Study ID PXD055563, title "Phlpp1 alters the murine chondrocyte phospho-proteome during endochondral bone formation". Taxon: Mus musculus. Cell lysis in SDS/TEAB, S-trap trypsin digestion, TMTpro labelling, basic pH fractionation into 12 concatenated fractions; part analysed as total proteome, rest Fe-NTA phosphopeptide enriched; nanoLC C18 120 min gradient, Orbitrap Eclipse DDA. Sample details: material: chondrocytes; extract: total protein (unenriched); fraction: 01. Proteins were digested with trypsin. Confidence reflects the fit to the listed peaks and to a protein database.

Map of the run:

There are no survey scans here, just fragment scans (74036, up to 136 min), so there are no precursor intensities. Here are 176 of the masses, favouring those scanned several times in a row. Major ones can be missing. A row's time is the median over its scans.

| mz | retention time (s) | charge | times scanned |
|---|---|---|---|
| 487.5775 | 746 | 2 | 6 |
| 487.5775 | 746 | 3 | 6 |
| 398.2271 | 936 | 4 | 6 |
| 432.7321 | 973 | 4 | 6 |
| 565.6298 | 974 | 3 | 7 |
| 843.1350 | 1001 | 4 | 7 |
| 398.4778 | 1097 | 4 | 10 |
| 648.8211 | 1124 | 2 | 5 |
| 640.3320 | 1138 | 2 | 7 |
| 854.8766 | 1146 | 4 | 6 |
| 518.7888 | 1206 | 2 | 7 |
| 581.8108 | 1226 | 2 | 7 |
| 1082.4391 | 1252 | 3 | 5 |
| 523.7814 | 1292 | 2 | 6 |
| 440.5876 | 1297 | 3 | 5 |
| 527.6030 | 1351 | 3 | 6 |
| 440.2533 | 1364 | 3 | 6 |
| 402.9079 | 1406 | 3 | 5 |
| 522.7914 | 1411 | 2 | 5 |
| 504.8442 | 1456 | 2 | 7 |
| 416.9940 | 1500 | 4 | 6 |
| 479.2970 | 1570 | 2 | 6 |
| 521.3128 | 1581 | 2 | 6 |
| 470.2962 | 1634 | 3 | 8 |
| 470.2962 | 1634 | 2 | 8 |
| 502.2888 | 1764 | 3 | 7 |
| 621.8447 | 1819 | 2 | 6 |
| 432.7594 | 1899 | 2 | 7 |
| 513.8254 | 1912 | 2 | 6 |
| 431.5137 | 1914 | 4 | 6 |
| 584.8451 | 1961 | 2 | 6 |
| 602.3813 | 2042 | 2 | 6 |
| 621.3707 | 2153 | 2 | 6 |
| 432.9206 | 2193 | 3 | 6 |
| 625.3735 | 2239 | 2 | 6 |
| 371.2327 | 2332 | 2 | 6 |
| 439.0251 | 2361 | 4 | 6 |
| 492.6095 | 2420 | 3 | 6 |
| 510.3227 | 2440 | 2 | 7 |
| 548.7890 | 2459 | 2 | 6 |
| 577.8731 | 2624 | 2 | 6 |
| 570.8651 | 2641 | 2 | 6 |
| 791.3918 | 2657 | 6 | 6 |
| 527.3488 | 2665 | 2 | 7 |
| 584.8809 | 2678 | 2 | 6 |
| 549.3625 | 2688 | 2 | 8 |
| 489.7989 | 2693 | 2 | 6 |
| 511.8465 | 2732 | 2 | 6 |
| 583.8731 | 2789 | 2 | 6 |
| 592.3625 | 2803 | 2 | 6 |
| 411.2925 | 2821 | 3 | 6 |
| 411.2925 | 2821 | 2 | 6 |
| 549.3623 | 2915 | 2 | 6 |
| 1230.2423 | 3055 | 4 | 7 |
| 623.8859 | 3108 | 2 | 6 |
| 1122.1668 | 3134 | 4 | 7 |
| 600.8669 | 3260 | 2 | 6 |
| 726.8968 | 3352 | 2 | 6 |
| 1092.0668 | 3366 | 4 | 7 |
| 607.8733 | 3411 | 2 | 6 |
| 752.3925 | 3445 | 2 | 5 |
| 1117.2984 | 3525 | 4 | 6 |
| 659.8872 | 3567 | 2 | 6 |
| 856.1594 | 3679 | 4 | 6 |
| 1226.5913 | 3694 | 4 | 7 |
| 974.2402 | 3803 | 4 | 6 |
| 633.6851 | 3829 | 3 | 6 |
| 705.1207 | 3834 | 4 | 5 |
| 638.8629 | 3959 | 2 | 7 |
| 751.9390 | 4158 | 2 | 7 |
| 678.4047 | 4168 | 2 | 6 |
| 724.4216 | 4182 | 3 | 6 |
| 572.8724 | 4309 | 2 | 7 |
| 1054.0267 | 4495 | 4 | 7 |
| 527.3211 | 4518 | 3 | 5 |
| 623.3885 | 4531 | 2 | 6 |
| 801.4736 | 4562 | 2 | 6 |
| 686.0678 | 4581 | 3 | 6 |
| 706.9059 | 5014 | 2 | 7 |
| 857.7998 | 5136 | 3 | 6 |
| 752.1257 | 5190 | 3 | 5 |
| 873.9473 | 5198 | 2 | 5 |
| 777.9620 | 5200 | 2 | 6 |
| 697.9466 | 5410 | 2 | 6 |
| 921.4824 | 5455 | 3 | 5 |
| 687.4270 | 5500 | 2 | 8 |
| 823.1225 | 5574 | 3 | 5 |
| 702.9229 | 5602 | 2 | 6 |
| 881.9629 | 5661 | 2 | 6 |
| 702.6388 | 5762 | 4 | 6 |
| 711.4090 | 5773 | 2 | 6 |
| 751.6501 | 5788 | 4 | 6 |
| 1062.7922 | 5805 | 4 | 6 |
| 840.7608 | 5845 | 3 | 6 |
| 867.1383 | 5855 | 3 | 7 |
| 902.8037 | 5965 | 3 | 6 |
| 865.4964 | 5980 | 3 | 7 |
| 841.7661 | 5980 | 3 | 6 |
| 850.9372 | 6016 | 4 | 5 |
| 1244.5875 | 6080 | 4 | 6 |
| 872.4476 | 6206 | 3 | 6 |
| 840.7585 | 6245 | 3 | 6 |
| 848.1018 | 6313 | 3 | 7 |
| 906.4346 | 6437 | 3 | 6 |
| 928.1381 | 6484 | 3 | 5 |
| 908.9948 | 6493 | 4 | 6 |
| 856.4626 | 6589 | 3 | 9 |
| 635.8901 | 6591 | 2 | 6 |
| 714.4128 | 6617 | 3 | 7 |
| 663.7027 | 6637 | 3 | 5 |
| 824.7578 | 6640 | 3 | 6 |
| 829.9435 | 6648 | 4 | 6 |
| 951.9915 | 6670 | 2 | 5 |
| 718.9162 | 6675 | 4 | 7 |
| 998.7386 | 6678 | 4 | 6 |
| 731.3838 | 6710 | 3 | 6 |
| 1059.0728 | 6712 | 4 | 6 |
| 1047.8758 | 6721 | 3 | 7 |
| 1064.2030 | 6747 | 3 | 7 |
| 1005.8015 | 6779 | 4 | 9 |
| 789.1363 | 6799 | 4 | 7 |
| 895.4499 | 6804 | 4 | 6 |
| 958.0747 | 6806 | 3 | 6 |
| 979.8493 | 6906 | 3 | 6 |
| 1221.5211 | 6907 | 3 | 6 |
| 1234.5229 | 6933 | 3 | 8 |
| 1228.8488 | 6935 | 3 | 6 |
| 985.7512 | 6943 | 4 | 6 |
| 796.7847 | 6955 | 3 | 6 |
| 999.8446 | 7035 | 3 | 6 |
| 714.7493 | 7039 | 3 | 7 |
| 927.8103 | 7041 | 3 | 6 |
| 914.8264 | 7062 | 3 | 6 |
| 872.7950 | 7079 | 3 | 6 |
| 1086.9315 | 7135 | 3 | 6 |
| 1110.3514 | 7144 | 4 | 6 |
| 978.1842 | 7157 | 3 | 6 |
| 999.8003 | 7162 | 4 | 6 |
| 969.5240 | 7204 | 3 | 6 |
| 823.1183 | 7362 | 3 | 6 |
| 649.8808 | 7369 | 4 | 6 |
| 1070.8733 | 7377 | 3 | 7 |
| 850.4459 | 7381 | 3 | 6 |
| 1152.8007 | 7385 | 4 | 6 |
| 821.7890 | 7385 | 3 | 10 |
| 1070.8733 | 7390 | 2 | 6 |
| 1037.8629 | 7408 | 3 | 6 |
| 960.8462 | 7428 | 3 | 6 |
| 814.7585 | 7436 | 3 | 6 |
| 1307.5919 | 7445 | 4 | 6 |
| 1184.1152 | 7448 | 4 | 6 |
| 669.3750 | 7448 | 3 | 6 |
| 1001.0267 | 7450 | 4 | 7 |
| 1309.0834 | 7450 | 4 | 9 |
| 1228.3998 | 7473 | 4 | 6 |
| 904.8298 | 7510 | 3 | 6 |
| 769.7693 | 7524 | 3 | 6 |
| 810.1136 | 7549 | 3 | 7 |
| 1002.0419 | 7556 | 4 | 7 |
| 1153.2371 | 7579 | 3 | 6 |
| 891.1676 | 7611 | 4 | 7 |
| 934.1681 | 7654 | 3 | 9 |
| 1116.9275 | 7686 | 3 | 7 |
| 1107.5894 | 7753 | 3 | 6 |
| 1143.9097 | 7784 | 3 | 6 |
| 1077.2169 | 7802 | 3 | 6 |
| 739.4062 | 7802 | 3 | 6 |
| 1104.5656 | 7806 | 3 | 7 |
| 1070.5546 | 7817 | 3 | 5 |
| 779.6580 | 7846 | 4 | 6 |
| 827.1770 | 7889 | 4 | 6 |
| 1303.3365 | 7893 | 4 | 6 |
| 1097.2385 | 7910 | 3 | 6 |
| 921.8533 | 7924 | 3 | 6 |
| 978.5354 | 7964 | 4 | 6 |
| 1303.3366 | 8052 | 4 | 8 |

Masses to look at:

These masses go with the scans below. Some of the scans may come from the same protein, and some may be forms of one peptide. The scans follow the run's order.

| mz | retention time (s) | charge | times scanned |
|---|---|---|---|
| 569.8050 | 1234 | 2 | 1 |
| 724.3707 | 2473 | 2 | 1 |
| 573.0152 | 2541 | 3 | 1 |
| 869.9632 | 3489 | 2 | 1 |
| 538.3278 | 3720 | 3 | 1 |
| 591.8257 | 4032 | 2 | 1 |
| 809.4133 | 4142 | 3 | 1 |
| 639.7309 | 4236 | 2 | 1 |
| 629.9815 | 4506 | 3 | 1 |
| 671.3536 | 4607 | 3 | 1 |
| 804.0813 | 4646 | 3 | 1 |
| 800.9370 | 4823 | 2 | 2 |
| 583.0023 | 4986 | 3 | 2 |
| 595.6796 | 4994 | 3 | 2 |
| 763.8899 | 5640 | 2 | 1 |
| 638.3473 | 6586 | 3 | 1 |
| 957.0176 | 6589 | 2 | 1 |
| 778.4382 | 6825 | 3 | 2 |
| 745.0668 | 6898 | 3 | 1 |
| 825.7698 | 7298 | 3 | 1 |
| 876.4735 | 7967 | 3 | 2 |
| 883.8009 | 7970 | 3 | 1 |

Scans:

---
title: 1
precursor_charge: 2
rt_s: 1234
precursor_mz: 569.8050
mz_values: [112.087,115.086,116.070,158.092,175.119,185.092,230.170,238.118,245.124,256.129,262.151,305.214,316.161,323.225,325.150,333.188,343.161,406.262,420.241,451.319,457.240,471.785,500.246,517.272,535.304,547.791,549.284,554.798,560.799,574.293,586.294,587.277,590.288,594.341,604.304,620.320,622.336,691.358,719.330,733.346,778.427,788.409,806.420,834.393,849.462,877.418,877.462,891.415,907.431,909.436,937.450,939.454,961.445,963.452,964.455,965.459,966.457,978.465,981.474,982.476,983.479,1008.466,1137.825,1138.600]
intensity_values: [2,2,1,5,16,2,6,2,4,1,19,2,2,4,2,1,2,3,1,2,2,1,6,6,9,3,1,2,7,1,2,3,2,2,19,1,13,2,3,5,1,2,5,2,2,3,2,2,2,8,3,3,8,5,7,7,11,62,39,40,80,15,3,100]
Top candidate: [+304.2071]-TESPSASR, probability 0.99
Source protein: Acyl-CoA dehydrogenase family member 11 (Acad11, Q80XL6)
Fragment annotation: 1138.600 parent; 262.151 y2; 604.304 y6; 175.119 y1; 622.336 b3; 535.304 b2; 560.799 parent-H2O^2; 517.272 y5; 500.246 y5-NH3; 158.092 y1-NH3; 806.420 b5; 733.346 y7; 245.124 y2-NH3; 406.262 b1; 587.277 y6-NH3; 788.409 b5-H2O; 343.161 internal SPSA; 586.294 y6-H2O; 877.462 b6; 849.462 a6; 594.341 a3; 316.161 y3-NH3; 112.087 Imm-R-NH3; 305.214 cleaved tag; 238.118 internal PSA-H2O; 333.188 y3; 256.129 internal PSA; 778.427 a5

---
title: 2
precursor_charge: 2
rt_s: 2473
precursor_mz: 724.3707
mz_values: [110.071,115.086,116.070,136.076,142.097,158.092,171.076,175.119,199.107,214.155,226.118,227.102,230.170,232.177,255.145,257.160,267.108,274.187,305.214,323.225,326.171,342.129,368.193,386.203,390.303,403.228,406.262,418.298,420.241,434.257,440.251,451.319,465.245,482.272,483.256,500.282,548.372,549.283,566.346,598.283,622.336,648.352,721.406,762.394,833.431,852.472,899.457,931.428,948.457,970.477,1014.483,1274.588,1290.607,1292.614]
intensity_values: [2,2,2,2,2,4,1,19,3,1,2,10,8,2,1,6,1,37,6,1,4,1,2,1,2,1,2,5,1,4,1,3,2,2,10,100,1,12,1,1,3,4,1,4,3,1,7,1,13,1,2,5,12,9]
Top candidate: [+304.2071]-EDVNADPEVR, probability 0.99
Source protein: tRNA-splicing endonuclease subunit Sen54 (Tsen54, Q8C2A2)
Fragment annotation: 500.282 y4; 274.187 y2; 175.119 y1; 948.457 b6; 549.283 b2; 227.102 internal PE; 483.256 y4-NH3; 899.457 y8; 305.214 cleaved tag; 257.160 y2-NH3; 762.394 b4; 326.171 internal PEV; 434.257 b1; 158.092 y1-NH3; 648.352 b3; 199.107 internal PE-CO; 833.431 b5; 1014.483 y9; 482.272 y4-H2O; 406.262 a1; 403.228 y3; 386.203 y3-NH3; 342.129 internal DPE; 598.283 y5-NH3; 931.428 b6-NH3

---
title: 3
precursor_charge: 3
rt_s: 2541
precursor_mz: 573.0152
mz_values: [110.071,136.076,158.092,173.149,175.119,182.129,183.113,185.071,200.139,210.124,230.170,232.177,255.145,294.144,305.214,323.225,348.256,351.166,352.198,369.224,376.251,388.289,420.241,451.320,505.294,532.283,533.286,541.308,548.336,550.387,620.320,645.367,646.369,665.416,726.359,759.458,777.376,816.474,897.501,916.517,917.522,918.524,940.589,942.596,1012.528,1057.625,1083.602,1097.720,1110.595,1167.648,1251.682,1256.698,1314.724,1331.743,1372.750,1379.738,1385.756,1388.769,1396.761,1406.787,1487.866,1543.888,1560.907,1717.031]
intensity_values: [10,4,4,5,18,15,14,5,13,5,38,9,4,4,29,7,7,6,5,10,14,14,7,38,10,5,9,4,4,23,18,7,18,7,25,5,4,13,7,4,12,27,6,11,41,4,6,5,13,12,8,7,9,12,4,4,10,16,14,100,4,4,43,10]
Top candidate: [+304.2071]-AEDK[+304.2071]DVK[+304.2071], probability 0.99
Source protein: Outer kinetochore KNL1 complex subunit ZWINT (Zwint, Q9CQU5)
Fragment annotation: 451.320 y1; 305.214 cleaved tag; 550.387 y2; 620.320 b3; 376.251 b1; 1167.648 b5; 505.294 b2; 1717.031 parent; 348.256 a1; 665.416 y3; 1097.720 y4

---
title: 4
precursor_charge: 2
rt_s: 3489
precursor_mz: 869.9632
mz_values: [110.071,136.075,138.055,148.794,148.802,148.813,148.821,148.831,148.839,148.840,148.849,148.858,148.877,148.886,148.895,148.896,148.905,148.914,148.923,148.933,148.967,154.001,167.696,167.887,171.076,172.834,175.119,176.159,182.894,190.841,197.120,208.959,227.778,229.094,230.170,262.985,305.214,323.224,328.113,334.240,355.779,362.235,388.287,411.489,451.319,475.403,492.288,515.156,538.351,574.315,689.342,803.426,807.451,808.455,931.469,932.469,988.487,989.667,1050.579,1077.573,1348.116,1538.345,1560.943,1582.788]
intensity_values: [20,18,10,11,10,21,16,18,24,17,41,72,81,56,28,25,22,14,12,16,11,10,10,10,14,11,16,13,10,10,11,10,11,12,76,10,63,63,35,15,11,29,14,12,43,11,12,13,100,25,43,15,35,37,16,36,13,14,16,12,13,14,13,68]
Top candidate: [+304.2071]-GPDDLEGPDSK[+304.2071] at M+1, probability 0.99
Source protein: Protein PRRC2A (Prrc2a, Q7TSC1)
Fragment annotation: 538.351 y2; 305.214 cleaved tag; 689.342 b4; 451.319 y1; 808.455 y5 iso1; 932.469 b6 iso1; 807.451 y5; 328.113 internal PDD; 362.235 b1; 574.315 b3; 931.469 b6; 334.240 a1; 988.487 b7

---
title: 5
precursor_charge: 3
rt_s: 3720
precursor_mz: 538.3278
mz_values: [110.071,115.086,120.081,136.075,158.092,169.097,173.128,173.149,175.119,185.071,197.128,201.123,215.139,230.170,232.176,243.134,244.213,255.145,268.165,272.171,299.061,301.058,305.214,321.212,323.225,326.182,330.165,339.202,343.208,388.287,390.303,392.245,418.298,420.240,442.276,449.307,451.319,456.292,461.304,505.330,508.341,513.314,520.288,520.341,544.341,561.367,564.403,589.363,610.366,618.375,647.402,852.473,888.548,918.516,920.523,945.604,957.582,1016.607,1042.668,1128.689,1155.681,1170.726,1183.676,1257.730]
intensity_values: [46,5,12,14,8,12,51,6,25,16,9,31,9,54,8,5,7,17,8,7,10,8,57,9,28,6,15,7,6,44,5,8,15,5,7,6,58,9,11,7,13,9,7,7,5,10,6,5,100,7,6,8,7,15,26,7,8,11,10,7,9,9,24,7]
Top candidate: SLEIQK[+304.2071]PAVAPR, probability 0.99
Source protein: Protein PRRC2A (Prrc2a, Q7TSC1)
Fragment annotation: 610.366 y6; 305.214 cleaved tag; 173.128 a2; 201.123 b2; 175.119 y1; 255.145 y2-NH3; 330.165 b3; 1042.668 y7; 1170.726 y8; 513.314 y5; 268.165 internal PAV; 158.092 y1-NH3; 272.171 y2; 442.276 y4; 339.202 internal PAVA; 326.182 y3-NH3; 343.208 y3

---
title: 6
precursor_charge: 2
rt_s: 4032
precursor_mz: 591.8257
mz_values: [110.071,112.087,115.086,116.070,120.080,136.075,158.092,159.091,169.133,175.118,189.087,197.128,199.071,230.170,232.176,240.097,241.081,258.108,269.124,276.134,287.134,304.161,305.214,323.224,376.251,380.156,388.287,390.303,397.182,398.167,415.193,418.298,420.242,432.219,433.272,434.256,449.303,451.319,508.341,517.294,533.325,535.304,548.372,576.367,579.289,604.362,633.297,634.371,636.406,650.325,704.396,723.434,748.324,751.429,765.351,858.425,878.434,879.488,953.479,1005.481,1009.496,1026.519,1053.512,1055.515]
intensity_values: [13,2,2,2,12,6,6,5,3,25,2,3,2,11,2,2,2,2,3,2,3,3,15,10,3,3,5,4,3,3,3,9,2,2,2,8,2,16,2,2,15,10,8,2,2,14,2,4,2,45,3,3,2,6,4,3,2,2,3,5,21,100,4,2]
Top candidate: [+304.2071]-LDAFQER, probability 0.99
Source protein: Scaffold attachment factor B2 (Safb2, Q80YR5)
Fragment annotation: 650.325 y5; 175.118 y1; 305.214 cleaved tag; 533.325 b2; 604.362 b3; 120.080 Imm-F; 418.298 b1; 751.429 b4; 158.092 y1-NH3; 765.351 y6; 390.303 a1; 304.161 y2; 415.193 y3-NH3; 287.134 y2-NH3; 723.434 a4; 432.219 y3; 748.324 y6-NH3; 579.289 y4; 633.297 y5-NH3; 879.488 b5; 112.087 Imm-R-NH3; 576.367 a3

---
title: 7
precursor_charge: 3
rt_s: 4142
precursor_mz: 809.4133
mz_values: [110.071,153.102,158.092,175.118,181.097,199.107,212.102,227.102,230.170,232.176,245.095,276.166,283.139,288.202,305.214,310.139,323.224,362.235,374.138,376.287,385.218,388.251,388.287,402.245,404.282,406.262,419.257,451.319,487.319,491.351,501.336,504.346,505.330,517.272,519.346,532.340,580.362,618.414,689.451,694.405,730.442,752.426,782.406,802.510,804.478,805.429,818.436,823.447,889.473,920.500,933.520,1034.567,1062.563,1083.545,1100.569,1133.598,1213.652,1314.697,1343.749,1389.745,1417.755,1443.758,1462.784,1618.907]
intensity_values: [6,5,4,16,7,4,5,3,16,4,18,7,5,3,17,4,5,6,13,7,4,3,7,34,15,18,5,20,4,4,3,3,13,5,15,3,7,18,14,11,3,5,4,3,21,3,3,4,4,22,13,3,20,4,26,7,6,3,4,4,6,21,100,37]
Top candidate: [+304.2071]-VTLADEEAPM[+15.9949]EPENEK[+304.2071], probability 0.99
Source protein: Scaffold attachment factor B2 (Safb2, Q80YR5)
Fragment annotation: 920.500 y5; 804.478 b5; 451.319 y1; 1062.563 b7; 618.414 b3; 305.214 cleaved tag; 404.282 b1; 689.451 b4; 933.520 b6; 374.138 internal PM[+15.9949]E; 505.330 b2; 694.405 y3; 580.362 y2; 1133.598 b8; 376.287 a1; 487.319 b2-H2O; 823.447 y4; 805.429 y4-H2O; 1034.567 a7

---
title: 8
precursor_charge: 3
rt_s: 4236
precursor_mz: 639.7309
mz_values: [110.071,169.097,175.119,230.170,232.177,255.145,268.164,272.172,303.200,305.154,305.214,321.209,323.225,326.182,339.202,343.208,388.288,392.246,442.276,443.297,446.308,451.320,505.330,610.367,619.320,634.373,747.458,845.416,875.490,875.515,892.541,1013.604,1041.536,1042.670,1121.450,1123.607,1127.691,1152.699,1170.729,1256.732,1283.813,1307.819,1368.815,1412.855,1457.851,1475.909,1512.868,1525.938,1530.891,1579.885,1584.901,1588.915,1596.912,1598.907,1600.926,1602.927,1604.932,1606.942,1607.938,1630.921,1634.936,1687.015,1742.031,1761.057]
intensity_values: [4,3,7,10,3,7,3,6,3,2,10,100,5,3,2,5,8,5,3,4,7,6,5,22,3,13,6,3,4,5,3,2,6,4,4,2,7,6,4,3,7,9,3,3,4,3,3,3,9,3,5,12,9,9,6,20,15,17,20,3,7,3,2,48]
Relative to scan 5, this peptide measures about 304.21 Da heavier. The peaks in common include scan 5's y1, y2, y3, y4, y6, y7 and y8. Moved by the same mass: scan 5's b2 to 505.330, b3 to 634.373.
Top candidate: [+304.2071]-SLEIQK[+304.2071]PAVAPR, probability 0.99
Source protein: Protein PRRC2A (Prrc2a, Q7TSC1)
Fragment annotation: 610.367 y6; 634.373 b3; 305.214 cleaved tag; 1307.819 b6; 255.145 y2-NH3; 1283.813 y9; 175.119 y1; 272.172 y2; 747.458 b4; 343.208 y3; 392.246 b1; 875.515 b5; 505.330 b2; 1170.729 y8; 1042.670 y7; 1412.855 y10; 268.164 internal PAV; 1475.909 b8; 326.182 y3-NH3; 442.276 y4; 1525.938 y11; 339.202 internal PAVA

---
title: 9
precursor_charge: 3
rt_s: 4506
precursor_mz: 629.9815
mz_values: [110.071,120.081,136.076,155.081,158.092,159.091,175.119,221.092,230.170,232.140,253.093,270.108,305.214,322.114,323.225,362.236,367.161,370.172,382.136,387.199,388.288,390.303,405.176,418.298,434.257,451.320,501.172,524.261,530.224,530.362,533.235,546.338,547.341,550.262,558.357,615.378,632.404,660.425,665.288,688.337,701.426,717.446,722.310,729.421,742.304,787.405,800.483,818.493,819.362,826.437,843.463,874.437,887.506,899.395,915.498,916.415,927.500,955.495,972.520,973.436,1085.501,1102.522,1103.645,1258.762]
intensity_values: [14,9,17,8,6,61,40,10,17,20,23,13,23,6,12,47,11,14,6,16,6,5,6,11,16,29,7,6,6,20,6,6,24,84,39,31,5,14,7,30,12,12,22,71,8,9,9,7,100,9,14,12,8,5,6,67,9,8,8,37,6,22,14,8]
Top candidate: [+304.2071]-GPVGNWGPPGDYPDR, probability 0.99
Source protein: Protein PRRC2A (Prrc2a, Q7TSC1)
Fragment annotation: 819.362 y7; 550.262 y4; 729.421 b5; 916.415 y8; 159.091 Imm-W; 362.236 b1; 175.119 y1; 558.357 b3; 973.436 y9; 615.378 b4; 305.214 cleaved tag; 722.310 y6; 530.362 a3; 136.076 Imm-Y; 387.199 y3; 370.172 y3-NH3; 270.108 internal PGD; 701.426 a5; 367.161 internal PPGD; 972.520 b7; 955.495 b7-NH3; 887.506 a6; 155.081 internal GP; 665.288 y5; 915.498 b6; 158.092 y1-NH3; 533.235 y4-NH3; 530.224 internal PPGDY; 899.395 y8-NH3

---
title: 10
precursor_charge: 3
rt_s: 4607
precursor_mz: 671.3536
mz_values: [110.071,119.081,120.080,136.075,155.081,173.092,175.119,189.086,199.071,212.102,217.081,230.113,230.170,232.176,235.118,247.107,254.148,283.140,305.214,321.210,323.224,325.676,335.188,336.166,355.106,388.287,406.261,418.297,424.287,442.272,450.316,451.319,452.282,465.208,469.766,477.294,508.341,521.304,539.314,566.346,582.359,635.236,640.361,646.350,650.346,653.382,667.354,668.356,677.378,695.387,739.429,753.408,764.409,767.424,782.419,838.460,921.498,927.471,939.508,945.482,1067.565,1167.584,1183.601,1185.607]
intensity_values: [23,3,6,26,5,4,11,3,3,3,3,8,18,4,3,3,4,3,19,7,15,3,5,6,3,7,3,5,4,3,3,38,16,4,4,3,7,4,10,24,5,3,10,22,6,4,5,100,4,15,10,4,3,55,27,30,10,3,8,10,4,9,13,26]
Top candidate: [+304.2071]-FSEVATQYSEDK[+304.2071], probability 0.99
Source protein: Peptidyl-prolyl cis-trans isomerase NIMA-interacting 4 (Pin4, Q9CWW6)
Fragment annotation: 668.356 b3; 767.424 b4; 451.319 y1; 838.460 b5; 782.419 y4; 136.075 Imm-Y; 566.346 y2; 305.214 cleaved tag; 452.282 b1; 695.387 y3; 921.498 b6-H2O; 945.482 y5; 539.314 b2; 640.361 a3; 739.429 a4; 939.508 b6; 230.113 internal TQ; 120.080 Imm-F; 650.346 b3-H2O; 155.081 internal AT-H2O; 521.304 b2-H2O; 173.092 internal AT; 424.287 a1; 1067.565 b7; 677.378 y3-H2O; 199.071 internal SE-H2O; 764.409 y4-H2O; 217.081 internal SE; 927.471 y5-H2O; 189.086 internal SE-CO; 212.102 internal TQ-H2O

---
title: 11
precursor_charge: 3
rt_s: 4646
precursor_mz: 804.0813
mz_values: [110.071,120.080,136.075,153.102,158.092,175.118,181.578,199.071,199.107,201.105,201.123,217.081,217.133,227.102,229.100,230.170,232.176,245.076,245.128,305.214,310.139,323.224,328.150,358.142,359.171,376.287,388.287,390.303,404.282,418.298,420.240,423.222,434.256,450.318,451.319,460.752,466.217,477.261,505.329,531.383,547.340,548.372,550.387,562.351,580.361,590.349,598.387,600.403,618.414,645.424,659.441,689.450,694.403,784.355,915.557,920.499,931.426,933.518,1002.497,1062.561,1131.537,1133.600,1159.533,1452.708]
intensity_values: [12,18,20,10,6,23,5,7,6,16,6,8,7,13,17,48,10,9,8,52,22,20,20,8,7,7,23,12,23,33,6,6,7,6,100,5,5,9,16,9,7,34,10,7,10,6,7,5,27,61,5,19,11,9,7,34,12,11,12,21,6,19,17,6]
Against scan 7, this peptide measures about 16.00 Da lighter. Shared peaks include scan 7's b4, b6, b7, b8, y1, y2, y3 and y5.
Top candidate: [+304.2071]-VTLADEEAPMEPENEK[+304.2071], probability 0.99
Source protein: Scaffold attachment factor B2 (Safb2, Q80YR5)
Fragment annotation: 451.319 y1; 305.214 cleaved tag; 920.499 y5; 618.414 b3; 404.282 b1; 1062.561 b7; 689.450 b4; 1133.600 b8; 505.329 b2; 933.518 b6; 694.403 y3; 580.361 y2; 358.142 internal PME; 376.287 a1; 562.351 y2-H2O; 600.403 b3-H2O; 460.752 y5^2

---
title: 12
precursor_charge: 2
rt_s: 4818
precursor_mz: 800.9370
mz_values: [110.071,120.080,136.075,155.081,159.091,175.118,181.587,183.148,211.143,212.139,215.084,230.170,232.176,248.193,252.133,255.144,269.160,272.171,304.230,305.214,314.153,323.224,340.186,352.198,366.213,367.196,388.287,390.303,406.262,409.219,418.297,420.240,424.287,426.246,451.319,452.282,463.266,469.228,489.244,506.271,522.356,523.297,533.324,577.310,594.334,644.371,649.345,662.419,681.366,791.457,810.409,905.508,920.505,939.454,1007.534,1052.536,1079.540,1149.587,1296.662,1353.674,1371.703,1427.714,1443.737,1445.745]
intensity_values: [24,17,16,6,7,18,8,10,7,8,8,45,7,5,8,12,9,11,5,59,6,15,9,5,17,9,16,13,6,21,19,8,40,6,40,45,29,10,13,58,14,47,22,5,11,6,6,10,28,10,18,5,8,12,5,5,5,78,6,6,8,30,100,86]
Top candidate: [+304.2071]-FPLEESAPPGPR, probability 0.99
Source protein: Protein PRRC2A (Prrc2a, Q7TSC1)
Fragment annotation: 1149.587 y11; 305.214 cleaved tag; 506.271 y5-NH3; 523.297 y5; 452.282 b1; 424.287 a1; 681.366 y7; 409.219 y4-NH3; 175.118 y1; 810.409 y8; 120.080 Imm-F; 939.454 y9; 255.144 y2-NH3; 272.171 y2; 594.334 y6; 469.228 internal PLEE; 791.457 b4; 662.419 b3; 340.186 internal PLE; 252.133 internal PPG; 920.505 b5; 426.246 y4; 1052.536 y10; 577.310 y6-NH3; 1007.534 b6

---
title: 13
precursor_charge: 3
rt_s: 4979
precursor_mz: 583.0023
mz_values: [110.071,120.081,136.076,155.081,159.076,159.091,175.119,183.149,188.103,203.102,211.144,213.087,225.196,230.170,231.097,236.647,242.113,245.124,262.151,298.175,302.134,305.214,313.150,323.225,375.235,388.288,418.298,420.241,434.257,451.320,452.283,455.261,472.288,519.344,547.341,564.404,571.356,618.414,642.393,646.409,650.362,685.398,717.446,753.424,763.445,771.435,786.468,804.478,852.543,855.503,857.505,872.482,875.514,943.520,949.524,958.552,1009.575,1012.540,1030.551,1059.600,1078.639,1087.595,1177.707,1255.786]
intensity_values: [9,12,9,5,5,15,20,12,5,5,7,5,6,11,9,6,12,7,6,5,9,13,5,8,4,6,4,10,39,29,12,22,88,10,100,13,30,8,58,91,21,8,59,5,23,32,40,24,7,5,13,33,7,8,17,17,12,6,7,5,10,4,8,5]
Top candidate: [+304.2071]-ELVASATEAVPISR, probability 0.99
Source protein: Protein PRRC2A (Prrc2a, Q7TSC1)
Fragment annotation: 547.341 b2; 646.409 b3; 472.288 y4; 717.446 b4; 642.393 y6; 786.468 b5-H2O; 434.257 b1; 872.482 y8; 771.435 y7; 571.356 y5; 804.478 b5; 455.261 y4-NH3; 175.119 y1; 958.552 b7-H2O; 305.214 cleaved tag; 857.505 b6-H2O; 183.149 internal PI-CO; 519.344 a2; 231.097 internal TE; 302.134 internal ATE; 618.414 a3; 943.520 y9; 1030.551 y10; 875.514 b6; 211.144 internal PI; 245.124 y2-NH3; 236.647 y4^2; 1012.540 y10-H2O; 262.151 y2; 213.087 internal TE-H2O; 753.424 y7-H2O; 159.076 internal AS; 203.102 internal TE-CO; 298.175 internal PIS; 375.235 y3; 1087.595 b8-H2O

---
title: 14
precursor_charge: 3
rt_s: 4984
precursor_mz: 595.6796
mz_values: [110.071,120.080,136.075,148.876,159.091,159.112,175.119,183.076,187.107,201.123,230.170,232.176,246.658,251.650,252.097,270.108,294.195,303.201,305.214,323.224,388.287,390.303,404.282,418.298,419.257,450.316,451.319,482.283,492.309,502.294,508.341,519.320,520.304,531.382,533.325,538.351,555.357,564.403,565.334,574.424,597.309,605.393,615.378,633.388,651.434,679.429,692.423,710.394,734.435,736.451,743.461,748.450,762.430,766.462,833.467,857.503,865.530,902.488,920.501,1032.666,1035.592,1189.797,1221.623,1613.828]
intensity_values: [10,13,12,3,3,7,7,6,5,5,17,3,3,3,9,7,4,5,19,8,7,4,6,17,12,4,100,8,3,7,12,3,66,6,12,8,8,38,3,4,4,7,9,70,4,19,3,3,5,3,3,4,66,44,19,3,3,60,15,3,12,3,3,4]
Top candidate: [+304.2071]-NTLEASVSDLK[+304.2071], probability 0.99
Source protein: Scaffold attachment factor B2 (Safb2, Q80YR5)
Fragment annotation: 451.319 y1; 633.388 b3; 520.304 b2; 762.430 b4; 902.488 b6-H2O; 766.462 y4; 564.403 y2; 833.467 b5; 679.429 y3; 305.214 cleaved tag; 920.501 b6; 419.257 b1; 615.378 b3-H2O; 605.393 a3; 159.112 internal SV-CO; 502.294 b2-H2O; 187.107 internal SV; 734.435 a4; 748.450 y4-H2O; 865.530 y5; 1221.623 b9; 492.309 a2

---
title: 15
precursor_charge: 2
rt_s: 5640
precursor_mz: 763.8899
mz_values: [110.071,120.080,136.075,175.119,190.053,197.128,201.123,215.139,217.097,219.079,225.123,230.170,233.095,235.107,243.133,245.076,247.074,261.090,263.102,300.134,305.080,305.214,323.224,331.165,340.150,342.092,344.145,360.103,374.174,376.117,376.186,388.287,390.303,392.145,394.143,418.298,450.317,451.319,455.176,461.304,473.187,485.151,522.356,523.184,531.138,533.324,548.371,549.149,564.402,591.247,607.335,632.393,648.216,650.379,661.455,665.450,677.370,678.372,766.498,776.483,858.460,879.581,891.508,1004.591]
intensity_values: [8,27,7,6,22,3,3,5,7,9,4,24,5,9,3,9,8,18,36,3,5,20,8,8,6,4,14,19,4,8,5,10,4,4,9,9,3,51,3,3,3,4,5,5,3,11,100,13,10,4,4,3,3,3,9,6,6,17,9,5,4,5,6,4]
Top candidate: FDMELDDLPK[+304.2071], probability 0.99
Source protein: Mitogen-activated protein kinase 3 (Mapk3, Q63844) (or a close relative)
Fragment annotation: 548.371 y2; 451.319 y1; 263.102 b2; 120.080 Imm-F; 305.214 cleaved tag; 344.145 internal LDD; 661.455 y3; 235.107 a2; 394.143 b3; 376.117 internal DME; 891.508 y5; 776.483 y4; 523.184 b4; 1004.591 y6; 374.174 internal MEL; 473.187 internal ELDD

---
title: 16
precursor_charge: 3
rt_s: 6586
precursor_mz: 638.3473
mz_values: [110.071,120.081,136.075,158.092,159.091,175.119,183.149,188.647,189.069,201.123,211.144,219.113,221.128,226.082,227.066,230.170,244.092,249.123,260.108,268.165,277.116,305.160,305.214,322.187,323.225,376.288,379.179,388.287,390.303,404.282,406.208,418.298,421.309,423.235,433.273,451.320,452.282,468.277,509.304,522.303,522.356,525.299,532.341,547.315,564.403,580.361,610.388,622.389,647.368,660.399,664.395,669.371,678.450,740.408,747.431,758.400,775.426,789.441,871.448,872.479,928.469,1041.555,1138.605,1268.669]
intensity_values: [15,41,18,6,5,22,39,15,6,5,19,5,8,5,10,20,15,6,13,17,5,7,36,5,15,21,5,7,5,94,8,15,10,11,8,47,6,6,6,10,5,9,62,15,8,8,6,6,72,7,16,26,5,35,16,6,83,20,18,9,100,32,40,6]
Top candidate: [+304.2071]-VQDQPLGMAFVTFR, probability 0.99
Source protein: Mechanosensitive cation channel TMEM63A (Tmem63a, Q91YT8)
Fragment annotation: 928.469 y8; 404.282 b1; 775.426 b4; 647.368 b3; 532.341 b2; 120.081 Imm-F; 1138.605 y10; 183.149 internal PL-CO; 305.214 cleaved tag; 740.408 y6; 1041.555 y9; 669.371 y5; 175.119 y1; 376.288 a1; 211.144 internal PL; 871.448 y7; 268.165 internal PLG; 747.431 a4; 244.092 internal QD; 260.108 internal GMA; 423.235 y3; 522.303 y4; 872.479 b5; 406.208 y3-NH3; 221.128 internal TF-CO; 305.160 y2-NH3; 158.092 y1-NH3; 758.400 b4-NH3; 249.123 internal TF; 189.069 internal GM; 219.113 internal AF; 322.187 y2; 201.123 internal VT

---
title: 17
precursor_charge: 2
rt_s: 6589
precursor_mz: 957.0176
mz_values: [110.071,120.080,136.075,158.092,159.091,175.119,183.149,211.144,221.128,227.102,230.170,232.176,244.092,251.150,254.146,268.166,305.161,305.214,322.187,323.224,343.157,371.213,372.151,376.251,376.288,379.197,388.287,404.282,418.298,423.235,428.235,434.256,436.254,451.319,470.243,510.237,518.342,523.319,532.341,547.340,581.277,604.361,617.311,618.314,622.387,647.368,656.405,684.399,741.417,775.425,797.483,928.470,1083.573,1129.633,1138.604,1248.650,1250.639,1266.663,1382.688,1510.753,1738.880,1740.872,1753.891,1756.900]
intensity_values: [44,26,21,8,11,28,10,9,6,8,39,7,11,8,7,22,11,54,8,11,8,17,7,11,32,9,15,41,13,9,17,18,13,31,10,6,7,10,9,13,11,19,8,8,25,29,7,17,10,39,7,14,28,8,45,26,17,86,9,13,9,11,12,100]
Same neutral mass as scan 16, at another charge and at about the same time. Recurring here: scan 16's b2, b3, b4, y1, y2, y3, y8 and y10.
Top candidate: [+304.2071]-VQDQPLGMAFVTFR, probability 0.99
Source protein: Mechanosensitive cation channel TMEM63A (Tmem63a, Q91YT8)
Fragment annotation: 1266.663 y11; 305.214 cleaved tag; 1138.604 y10; 404.282 b1; 775.425 b4; 376.288 a1; 647.368 b3; 175.119 y1; 1248.650 y11-H2O; 120.080 Imm-F; 268.166 internal PLG; 928.470 y8; 305.161 y2-NH3; 470.243 internal PLGMA; 532.341 b2; 423.235 y3; 617.311 internal PLGMAF; 322.187 y2; 158.092 y1-NH3; 372.151 internal QDQ

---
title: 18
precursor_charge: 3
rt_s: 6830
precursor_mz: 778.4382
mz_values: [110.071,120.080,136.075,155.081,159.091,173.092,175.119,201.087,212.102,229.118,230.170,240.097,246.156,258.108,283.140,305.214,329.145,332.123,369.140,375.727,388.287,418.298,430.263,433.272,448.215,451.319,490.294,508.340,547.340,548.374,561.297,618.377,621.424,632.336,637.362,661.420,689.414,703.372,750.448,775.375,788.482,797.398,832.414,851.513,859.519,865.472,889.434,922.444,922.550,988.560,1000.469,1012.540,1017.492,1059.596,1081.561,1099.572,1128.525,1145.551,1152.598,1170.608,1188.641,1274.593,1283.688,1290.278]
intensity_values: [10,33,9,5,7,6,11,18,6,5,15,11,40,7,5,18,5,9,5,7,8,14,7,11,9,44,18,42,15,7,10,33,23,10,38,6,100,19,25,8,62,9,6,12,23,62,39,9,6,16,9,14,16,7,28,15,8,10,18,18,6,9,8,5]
Top candidate: [+304.2071]-GQFLDFSALQATELGK[+304.2071], probability 0.99
Source protein: Protein PRRC2A (Prrc2a, Q7TSC1)
Fragment annotation: 865.472 b5; 451.319 y1; 508.340 y2; 637.362 b3; 120.080 Imm-F; 1081.561 b7-H2O; 750.448 b4; 621.424 y3; 1170.608 b8; 1152.598 b8-H2O; 305.214 cleaved tag; 490.294 b2; 1099.572 b7; 1012.540 b6; 851.513 y5; 1283.688 b9; 922.550 y6
Likely also present: [+304.2071]-LEAAVAEAEQQGEAALSDAR (3+, m/z 778.40): 175.119 y1; 246.156 y2; 448.215 y4; 547.340 b2; 561.297 y5; 618.377 b3; 632.336 y6; 689.414 b4; 703.372 y7; 788.482 b5; 832.414 y8; 859.519 b6; 889.434 y9; 988.560 b7; 1017.492 y10; 1059.596 b8; 1145.551 y11; 1188.641 b9; 1274.593 y12

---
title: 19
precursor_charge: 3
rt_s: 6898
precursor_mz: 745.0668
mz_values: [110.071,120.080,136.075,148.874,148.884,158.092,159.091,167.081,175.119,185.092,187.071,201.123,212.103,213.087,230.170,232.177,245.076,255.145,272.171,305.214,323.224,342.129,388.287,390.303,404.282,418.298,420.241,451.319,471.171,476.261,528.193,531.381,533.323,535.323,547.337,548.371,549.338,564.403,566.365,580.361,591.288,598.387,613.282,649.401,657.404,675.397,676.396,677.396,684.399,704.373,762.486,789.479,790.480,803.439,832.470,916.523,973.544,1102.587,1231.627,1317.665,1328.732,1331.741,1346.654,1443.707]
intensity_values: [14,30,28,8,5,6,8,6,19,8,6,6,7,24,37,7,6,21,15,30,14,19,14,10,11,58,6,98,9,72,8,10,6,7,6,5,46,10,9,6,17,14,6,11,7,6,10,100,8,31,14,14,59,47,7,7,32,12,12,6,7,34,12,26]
Top candidate: [+304.2071]-LMQIPDEEGIVIDGFPR, probability 0.99
Source protein: Adenylate kinase isoenzyme 5 (Ak5, Q920P5)
Fragment annotation: 677.396 b3; 476.261 y4; 790.480 b4; 418.298 b1; 803.439 y7; 549.338 b2; 973.544 y9; 704.373 y6; 120.080 Imm-F; 305.214 cleaved tag; 1443.707 y13; 213.087 internal PD; 255.145 y2-NH3; 175.119 y1; 342.129 internal PDE; 591.288 y5; 272.171 y2; 762.486 a4; 1231.627 y11; 1102.587 y10; 1346.654 y12; 649.401 a3; 390.303 a1; 471.171 internal PDEE; 528.193 internal PDEEG; 185.092 internal PD-CO; 916.523 y8; 245.076 internal DE; 187.071 internal EG; 1317.665 b9; 158.092 y1-NH3

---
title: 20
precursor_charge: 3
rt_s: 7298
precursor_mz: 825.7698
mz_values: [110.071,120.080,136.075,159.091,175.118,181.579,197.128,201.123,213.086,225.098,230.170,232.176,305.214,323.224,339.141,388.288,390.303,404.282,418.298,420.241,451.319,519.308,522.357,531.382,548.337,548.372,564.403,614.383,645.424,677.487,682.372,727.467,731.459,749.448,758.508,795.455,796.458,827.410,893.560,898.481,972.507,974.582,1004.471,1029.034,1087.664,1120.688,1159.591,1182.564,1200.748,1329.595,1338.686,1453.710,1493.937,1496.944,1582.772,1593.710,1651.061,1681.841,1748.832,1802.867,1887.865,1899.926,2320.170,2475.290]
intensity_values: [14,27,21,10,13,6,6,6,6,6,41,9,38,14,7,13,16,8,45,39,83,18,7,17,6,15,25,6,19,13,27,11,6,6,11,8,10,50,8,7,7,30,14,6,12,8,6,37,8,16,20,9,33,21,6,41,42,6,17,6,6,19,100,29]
Top candidate: [+304.2071]-DVYIVQDLMETDLYK[+304.2071] + a sodium ion in place of a proton (+21.982 Da) (site open), probability 0.90
Source protein: Mitogen-activated protein kinase 3 (Mapk3, Q63844) (or a close relative)
Fragment annotation: 451.319 y1; 420.241 b1; 305.214 cleaved tag; 2475.290 parent; 682.372 b3; 136.075 Imm-Y; 1338.686 y8; 519.308 b2; 1748.832 b12; 727.467 y3; 1453.710 y9; 795.455 b4; 614.383 y2

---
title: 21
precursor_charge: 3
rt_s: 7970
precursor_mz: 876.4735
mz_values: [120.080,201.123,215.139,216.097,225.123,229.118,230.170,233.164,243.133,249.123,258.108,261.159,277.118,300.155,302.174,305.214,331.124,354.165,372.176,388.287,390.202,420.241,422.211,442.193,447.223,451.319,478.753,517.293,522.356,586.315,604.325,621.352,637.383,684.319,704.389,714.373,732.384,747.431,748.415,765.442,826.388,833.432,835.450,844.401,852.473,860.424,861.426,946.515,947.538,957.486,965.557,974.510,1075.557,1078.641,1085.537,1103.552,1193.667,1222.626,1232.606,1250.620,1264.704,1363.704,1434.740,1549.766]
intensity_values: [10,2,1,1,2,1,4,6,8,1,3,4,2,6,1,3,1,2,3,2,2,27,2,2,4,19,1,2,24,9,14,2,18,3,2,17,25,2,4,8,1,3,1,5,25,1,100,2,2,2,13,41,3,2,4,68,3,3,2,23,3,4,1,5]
Top candidate: [+304.2071]-DPSQELEFIADILSQDAK[+304.2071], probability 0.99
Source protein: Protein farnesyltransferase/geranylgeranyltransferase type-1 subunit alpha (Fnta, Q61239)
Fragment annotation: 861.426 b5; 1103.552 b7; 974.510 b6; 420.241 b1; 732.384 b4; 852.473 y5; 522.356 y2; 1250.620 b8; 451.319 y1; 637.383 y3; 714.373 b4-H2O; 604.325 b3; 965.557 y6; 120.080 Imm-F; 586.315 b3-H2O; 765.442 y4; 243.133 internal EL; 233.164 internal FI-CO; 300.155 internal IAD; 1549.766 b11; 844.401 b5-NH3; 748.415 y4-NH3; 1085.537 b7-H2O; 447.223 internal FIAD; 1363.704 b9; 261.159 internal FI; 305.214 cleaved tag; 258.108 internal QE; 1075.557 a7; 372.176 internal ELE; 833.432 a5; 1264.704 y9; 1193.667 y8; 684.319 internal PSQELE; 1222.626 a8; 354.165 internal ELE-H2O; 277.118 internal EF; 947.538 y6-H2O; 747.431 y4-H2O; 201.123 internal LS; 517.293 b2; 390.202 internal LEF; 946.515 a6; 1078.641 y7; 1232.606 b8-H2O; 442.193 internal PSQE; 225.123 internal EL-H2O; 704.389 a4; 957.486 b6-NH3; 331.124 internal SQD; 215.139 internal EL-CO; 216.097 internal SQ; 229.118 internal DI; 835.450 y5-NH3; 1434.740 b10; 249.123 internal EF-CO

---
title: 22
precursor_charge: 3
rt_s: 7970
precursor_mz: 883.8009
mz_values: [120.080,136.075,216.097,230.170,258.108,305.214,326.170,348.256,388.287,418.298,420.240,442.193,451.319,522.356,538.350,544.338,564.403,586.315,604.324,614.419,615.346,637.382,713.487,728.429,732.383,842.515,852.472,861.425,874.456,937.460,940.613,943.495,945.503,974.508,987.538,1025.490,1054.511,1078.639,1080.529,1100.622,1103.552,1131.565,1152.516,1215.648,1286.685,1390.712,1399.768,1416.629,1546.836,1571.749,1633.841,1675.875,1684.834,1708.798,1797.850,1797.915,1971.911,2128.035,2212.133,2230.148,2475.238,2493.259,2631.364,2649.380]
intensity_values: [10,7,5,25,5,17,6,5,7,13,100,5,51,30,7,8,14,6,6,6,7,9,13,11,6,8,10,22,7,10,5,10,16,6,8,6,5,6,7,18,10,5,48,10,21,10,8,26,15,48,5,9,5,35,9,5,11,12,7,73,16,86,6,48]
Relative to scan 21, this peptide measures about 21.98 Da heavier. Shared peaks include scan 21's b5, b6, b7, y1, y2, y3, y5 and y7. Shifted by that mass: scan 21's b11 to 1571.749, y8 to 1215.648, y9 to 1286.685.
Top candidate: [+304.2071]-DPSQELEFIADILSQDAK[+304.2071] and a sodium ion in place of a proton (+21.982 Da), position not fixed by the fragments, probability 0.90
Source protein: Protein farnesyltransferase/geranylgeranyltransferase type-1 subunit alpha (Fnta, Q61239)
Fragment annotation: 420.240 b1; 2230.148 y17; 451.319 y1; 1571.749 b11; 2649.380 parent; 522.356 y2; 861.425 b5; 1286.685 y9; 305.214 cleaved tag; 1546.836 y11; 2128.035 b16; 120.080 Imm-F; 1103.552 b7; 1215.648 y8; 852.472 y5; 637.382 y3; 1675.875 y12; 1399.768 y10; 2212.133 y17-H2O; 604.324 b3; 732.383 b4; 974.508 b6; 586.315 b3-H2O; 1078.639 y7; 1684.834 b12; 442.193 internal PSQE; 258.108 internal QE; 1797.915 b13; 216.097 internal SQ

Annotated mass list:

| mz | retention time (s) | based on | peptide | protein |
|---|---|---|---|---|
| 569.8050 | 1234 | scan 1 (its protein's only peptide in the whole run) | [+304.2071]-TESPSASR | Acad11 (rests on one peptide) |
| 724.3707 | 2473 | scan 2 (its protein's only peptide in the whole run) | [+304.2071]-EDVNADPEVR | Tsen54 (rests on one peptide) |
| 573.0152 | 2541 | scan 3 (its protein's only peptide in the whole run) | [+304.2071]-AEDK[+304.2071]DVK[+304.2071] | Zwint (rests on one peptide) |
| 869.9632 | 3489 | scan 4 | [+304.2071]-GPDDLEGPDSK[+304.2071] at M+1 | Prrc2a |
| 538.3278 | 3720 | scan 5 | SLEIQK[+304.2071]PAVAPR | Prrc2a |
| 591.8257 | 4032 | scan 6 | [+304.2071]-LDAFQER | Safb2 |
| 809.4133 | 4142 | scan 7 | [+304.2071]-VTLADEEAPM[+15.9949]EPENEK[+304.2071] | Safb2 |
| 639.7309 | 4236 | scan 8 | [+304.2071]-SLEIQK[+304.2071]PAVAPR | Prrc2a |
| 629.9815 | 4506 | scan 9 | [+304.2071]-GPVGNWGPPGDYPDR | Prrc2a |
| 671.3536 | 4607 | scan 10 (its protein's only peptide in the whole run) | [+304.2071]-FSEVATQYSEDK[+304.2071] | Pin4 (rests on one peptide) |
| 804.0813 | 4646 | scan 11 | [+304.2071]-VTLADEEAPMEPENEK[+304.2071] | Safb2 |
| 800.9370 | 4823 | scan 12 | [+304.2071]-FPLEESAPPGPR | Prrc2a |
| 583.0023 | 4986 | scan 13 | [+304.2071]-ELVASATEAVPISR | Prrc2a |
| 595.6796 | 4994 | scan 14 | [+304.2071]-NTLEASVSDLK[+304.2071] | Safb2 |
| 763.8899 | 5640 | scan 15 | FDMELDDLPK[+304.2071] | Mapk3 (or a close relative) |
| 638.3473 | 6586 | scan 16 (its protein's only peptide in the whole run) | [+304.2071]-VQDQPLGMAFVTFR | Tmem63a (rests on one peptide) |
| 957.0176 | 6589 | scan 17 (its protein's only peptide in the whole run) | [+304.2071]-VQDQPLGMAFVTFR | Tmem63a (rests on one peptide) |
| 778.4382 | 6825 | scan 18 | [+304.2071]-GQFLDFSALQATELGK[+304.2071] | Prrc2a |
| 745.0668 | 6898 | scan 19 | [+304.2071]-LMQIPDEEGIVIDGFPR | Ak5 |
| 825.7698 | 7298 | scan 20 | [+304.2071]-DVYIVQDLMETDLYK[+304.2071] with a sodium ion in place of a proton (+21.982 Da) (unlocalised) | Mapk3 (or a close relative) |
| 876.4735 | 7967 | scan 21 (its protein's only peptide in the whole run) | [+304.2071]-DPSQELEFIADILSQDAK[+304.2071] | Fnta (rests on one peptide) |
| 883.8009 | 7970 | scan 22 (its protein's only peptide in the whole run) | [+304.2071]-DPSQELEFIADILSQDAK[+304.2071] plus a sodium ion in place of a proton (+21.982 Da), site not determined | Fnta (rests on one peptide) |

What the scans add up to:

- Scans 4, 5, 8, 9, 12, 13 and 18: 6 peptides of Protein PRRC2A (Prrc2a, Q7TSC1). These scans cover residues 30-41, 214-224, 416-430, 854-865, 1783-1796 and 1900-1915 of its 2158 residues.
- Scans 6, 7, 11 and 14: 3 peptides of Scaffold attachment factor B2 (Safb2, Q80YR5). These scans cover residues 184-210 and 693-699 of its 991 residues.
- Scans 15 and 20: 2 peptides of Mitogen-activated protein kinase 3 (Mapk3, Q63844). These scans cover residues 118-132 and 349-358 of its 380 residues. Each could also come from a close relative.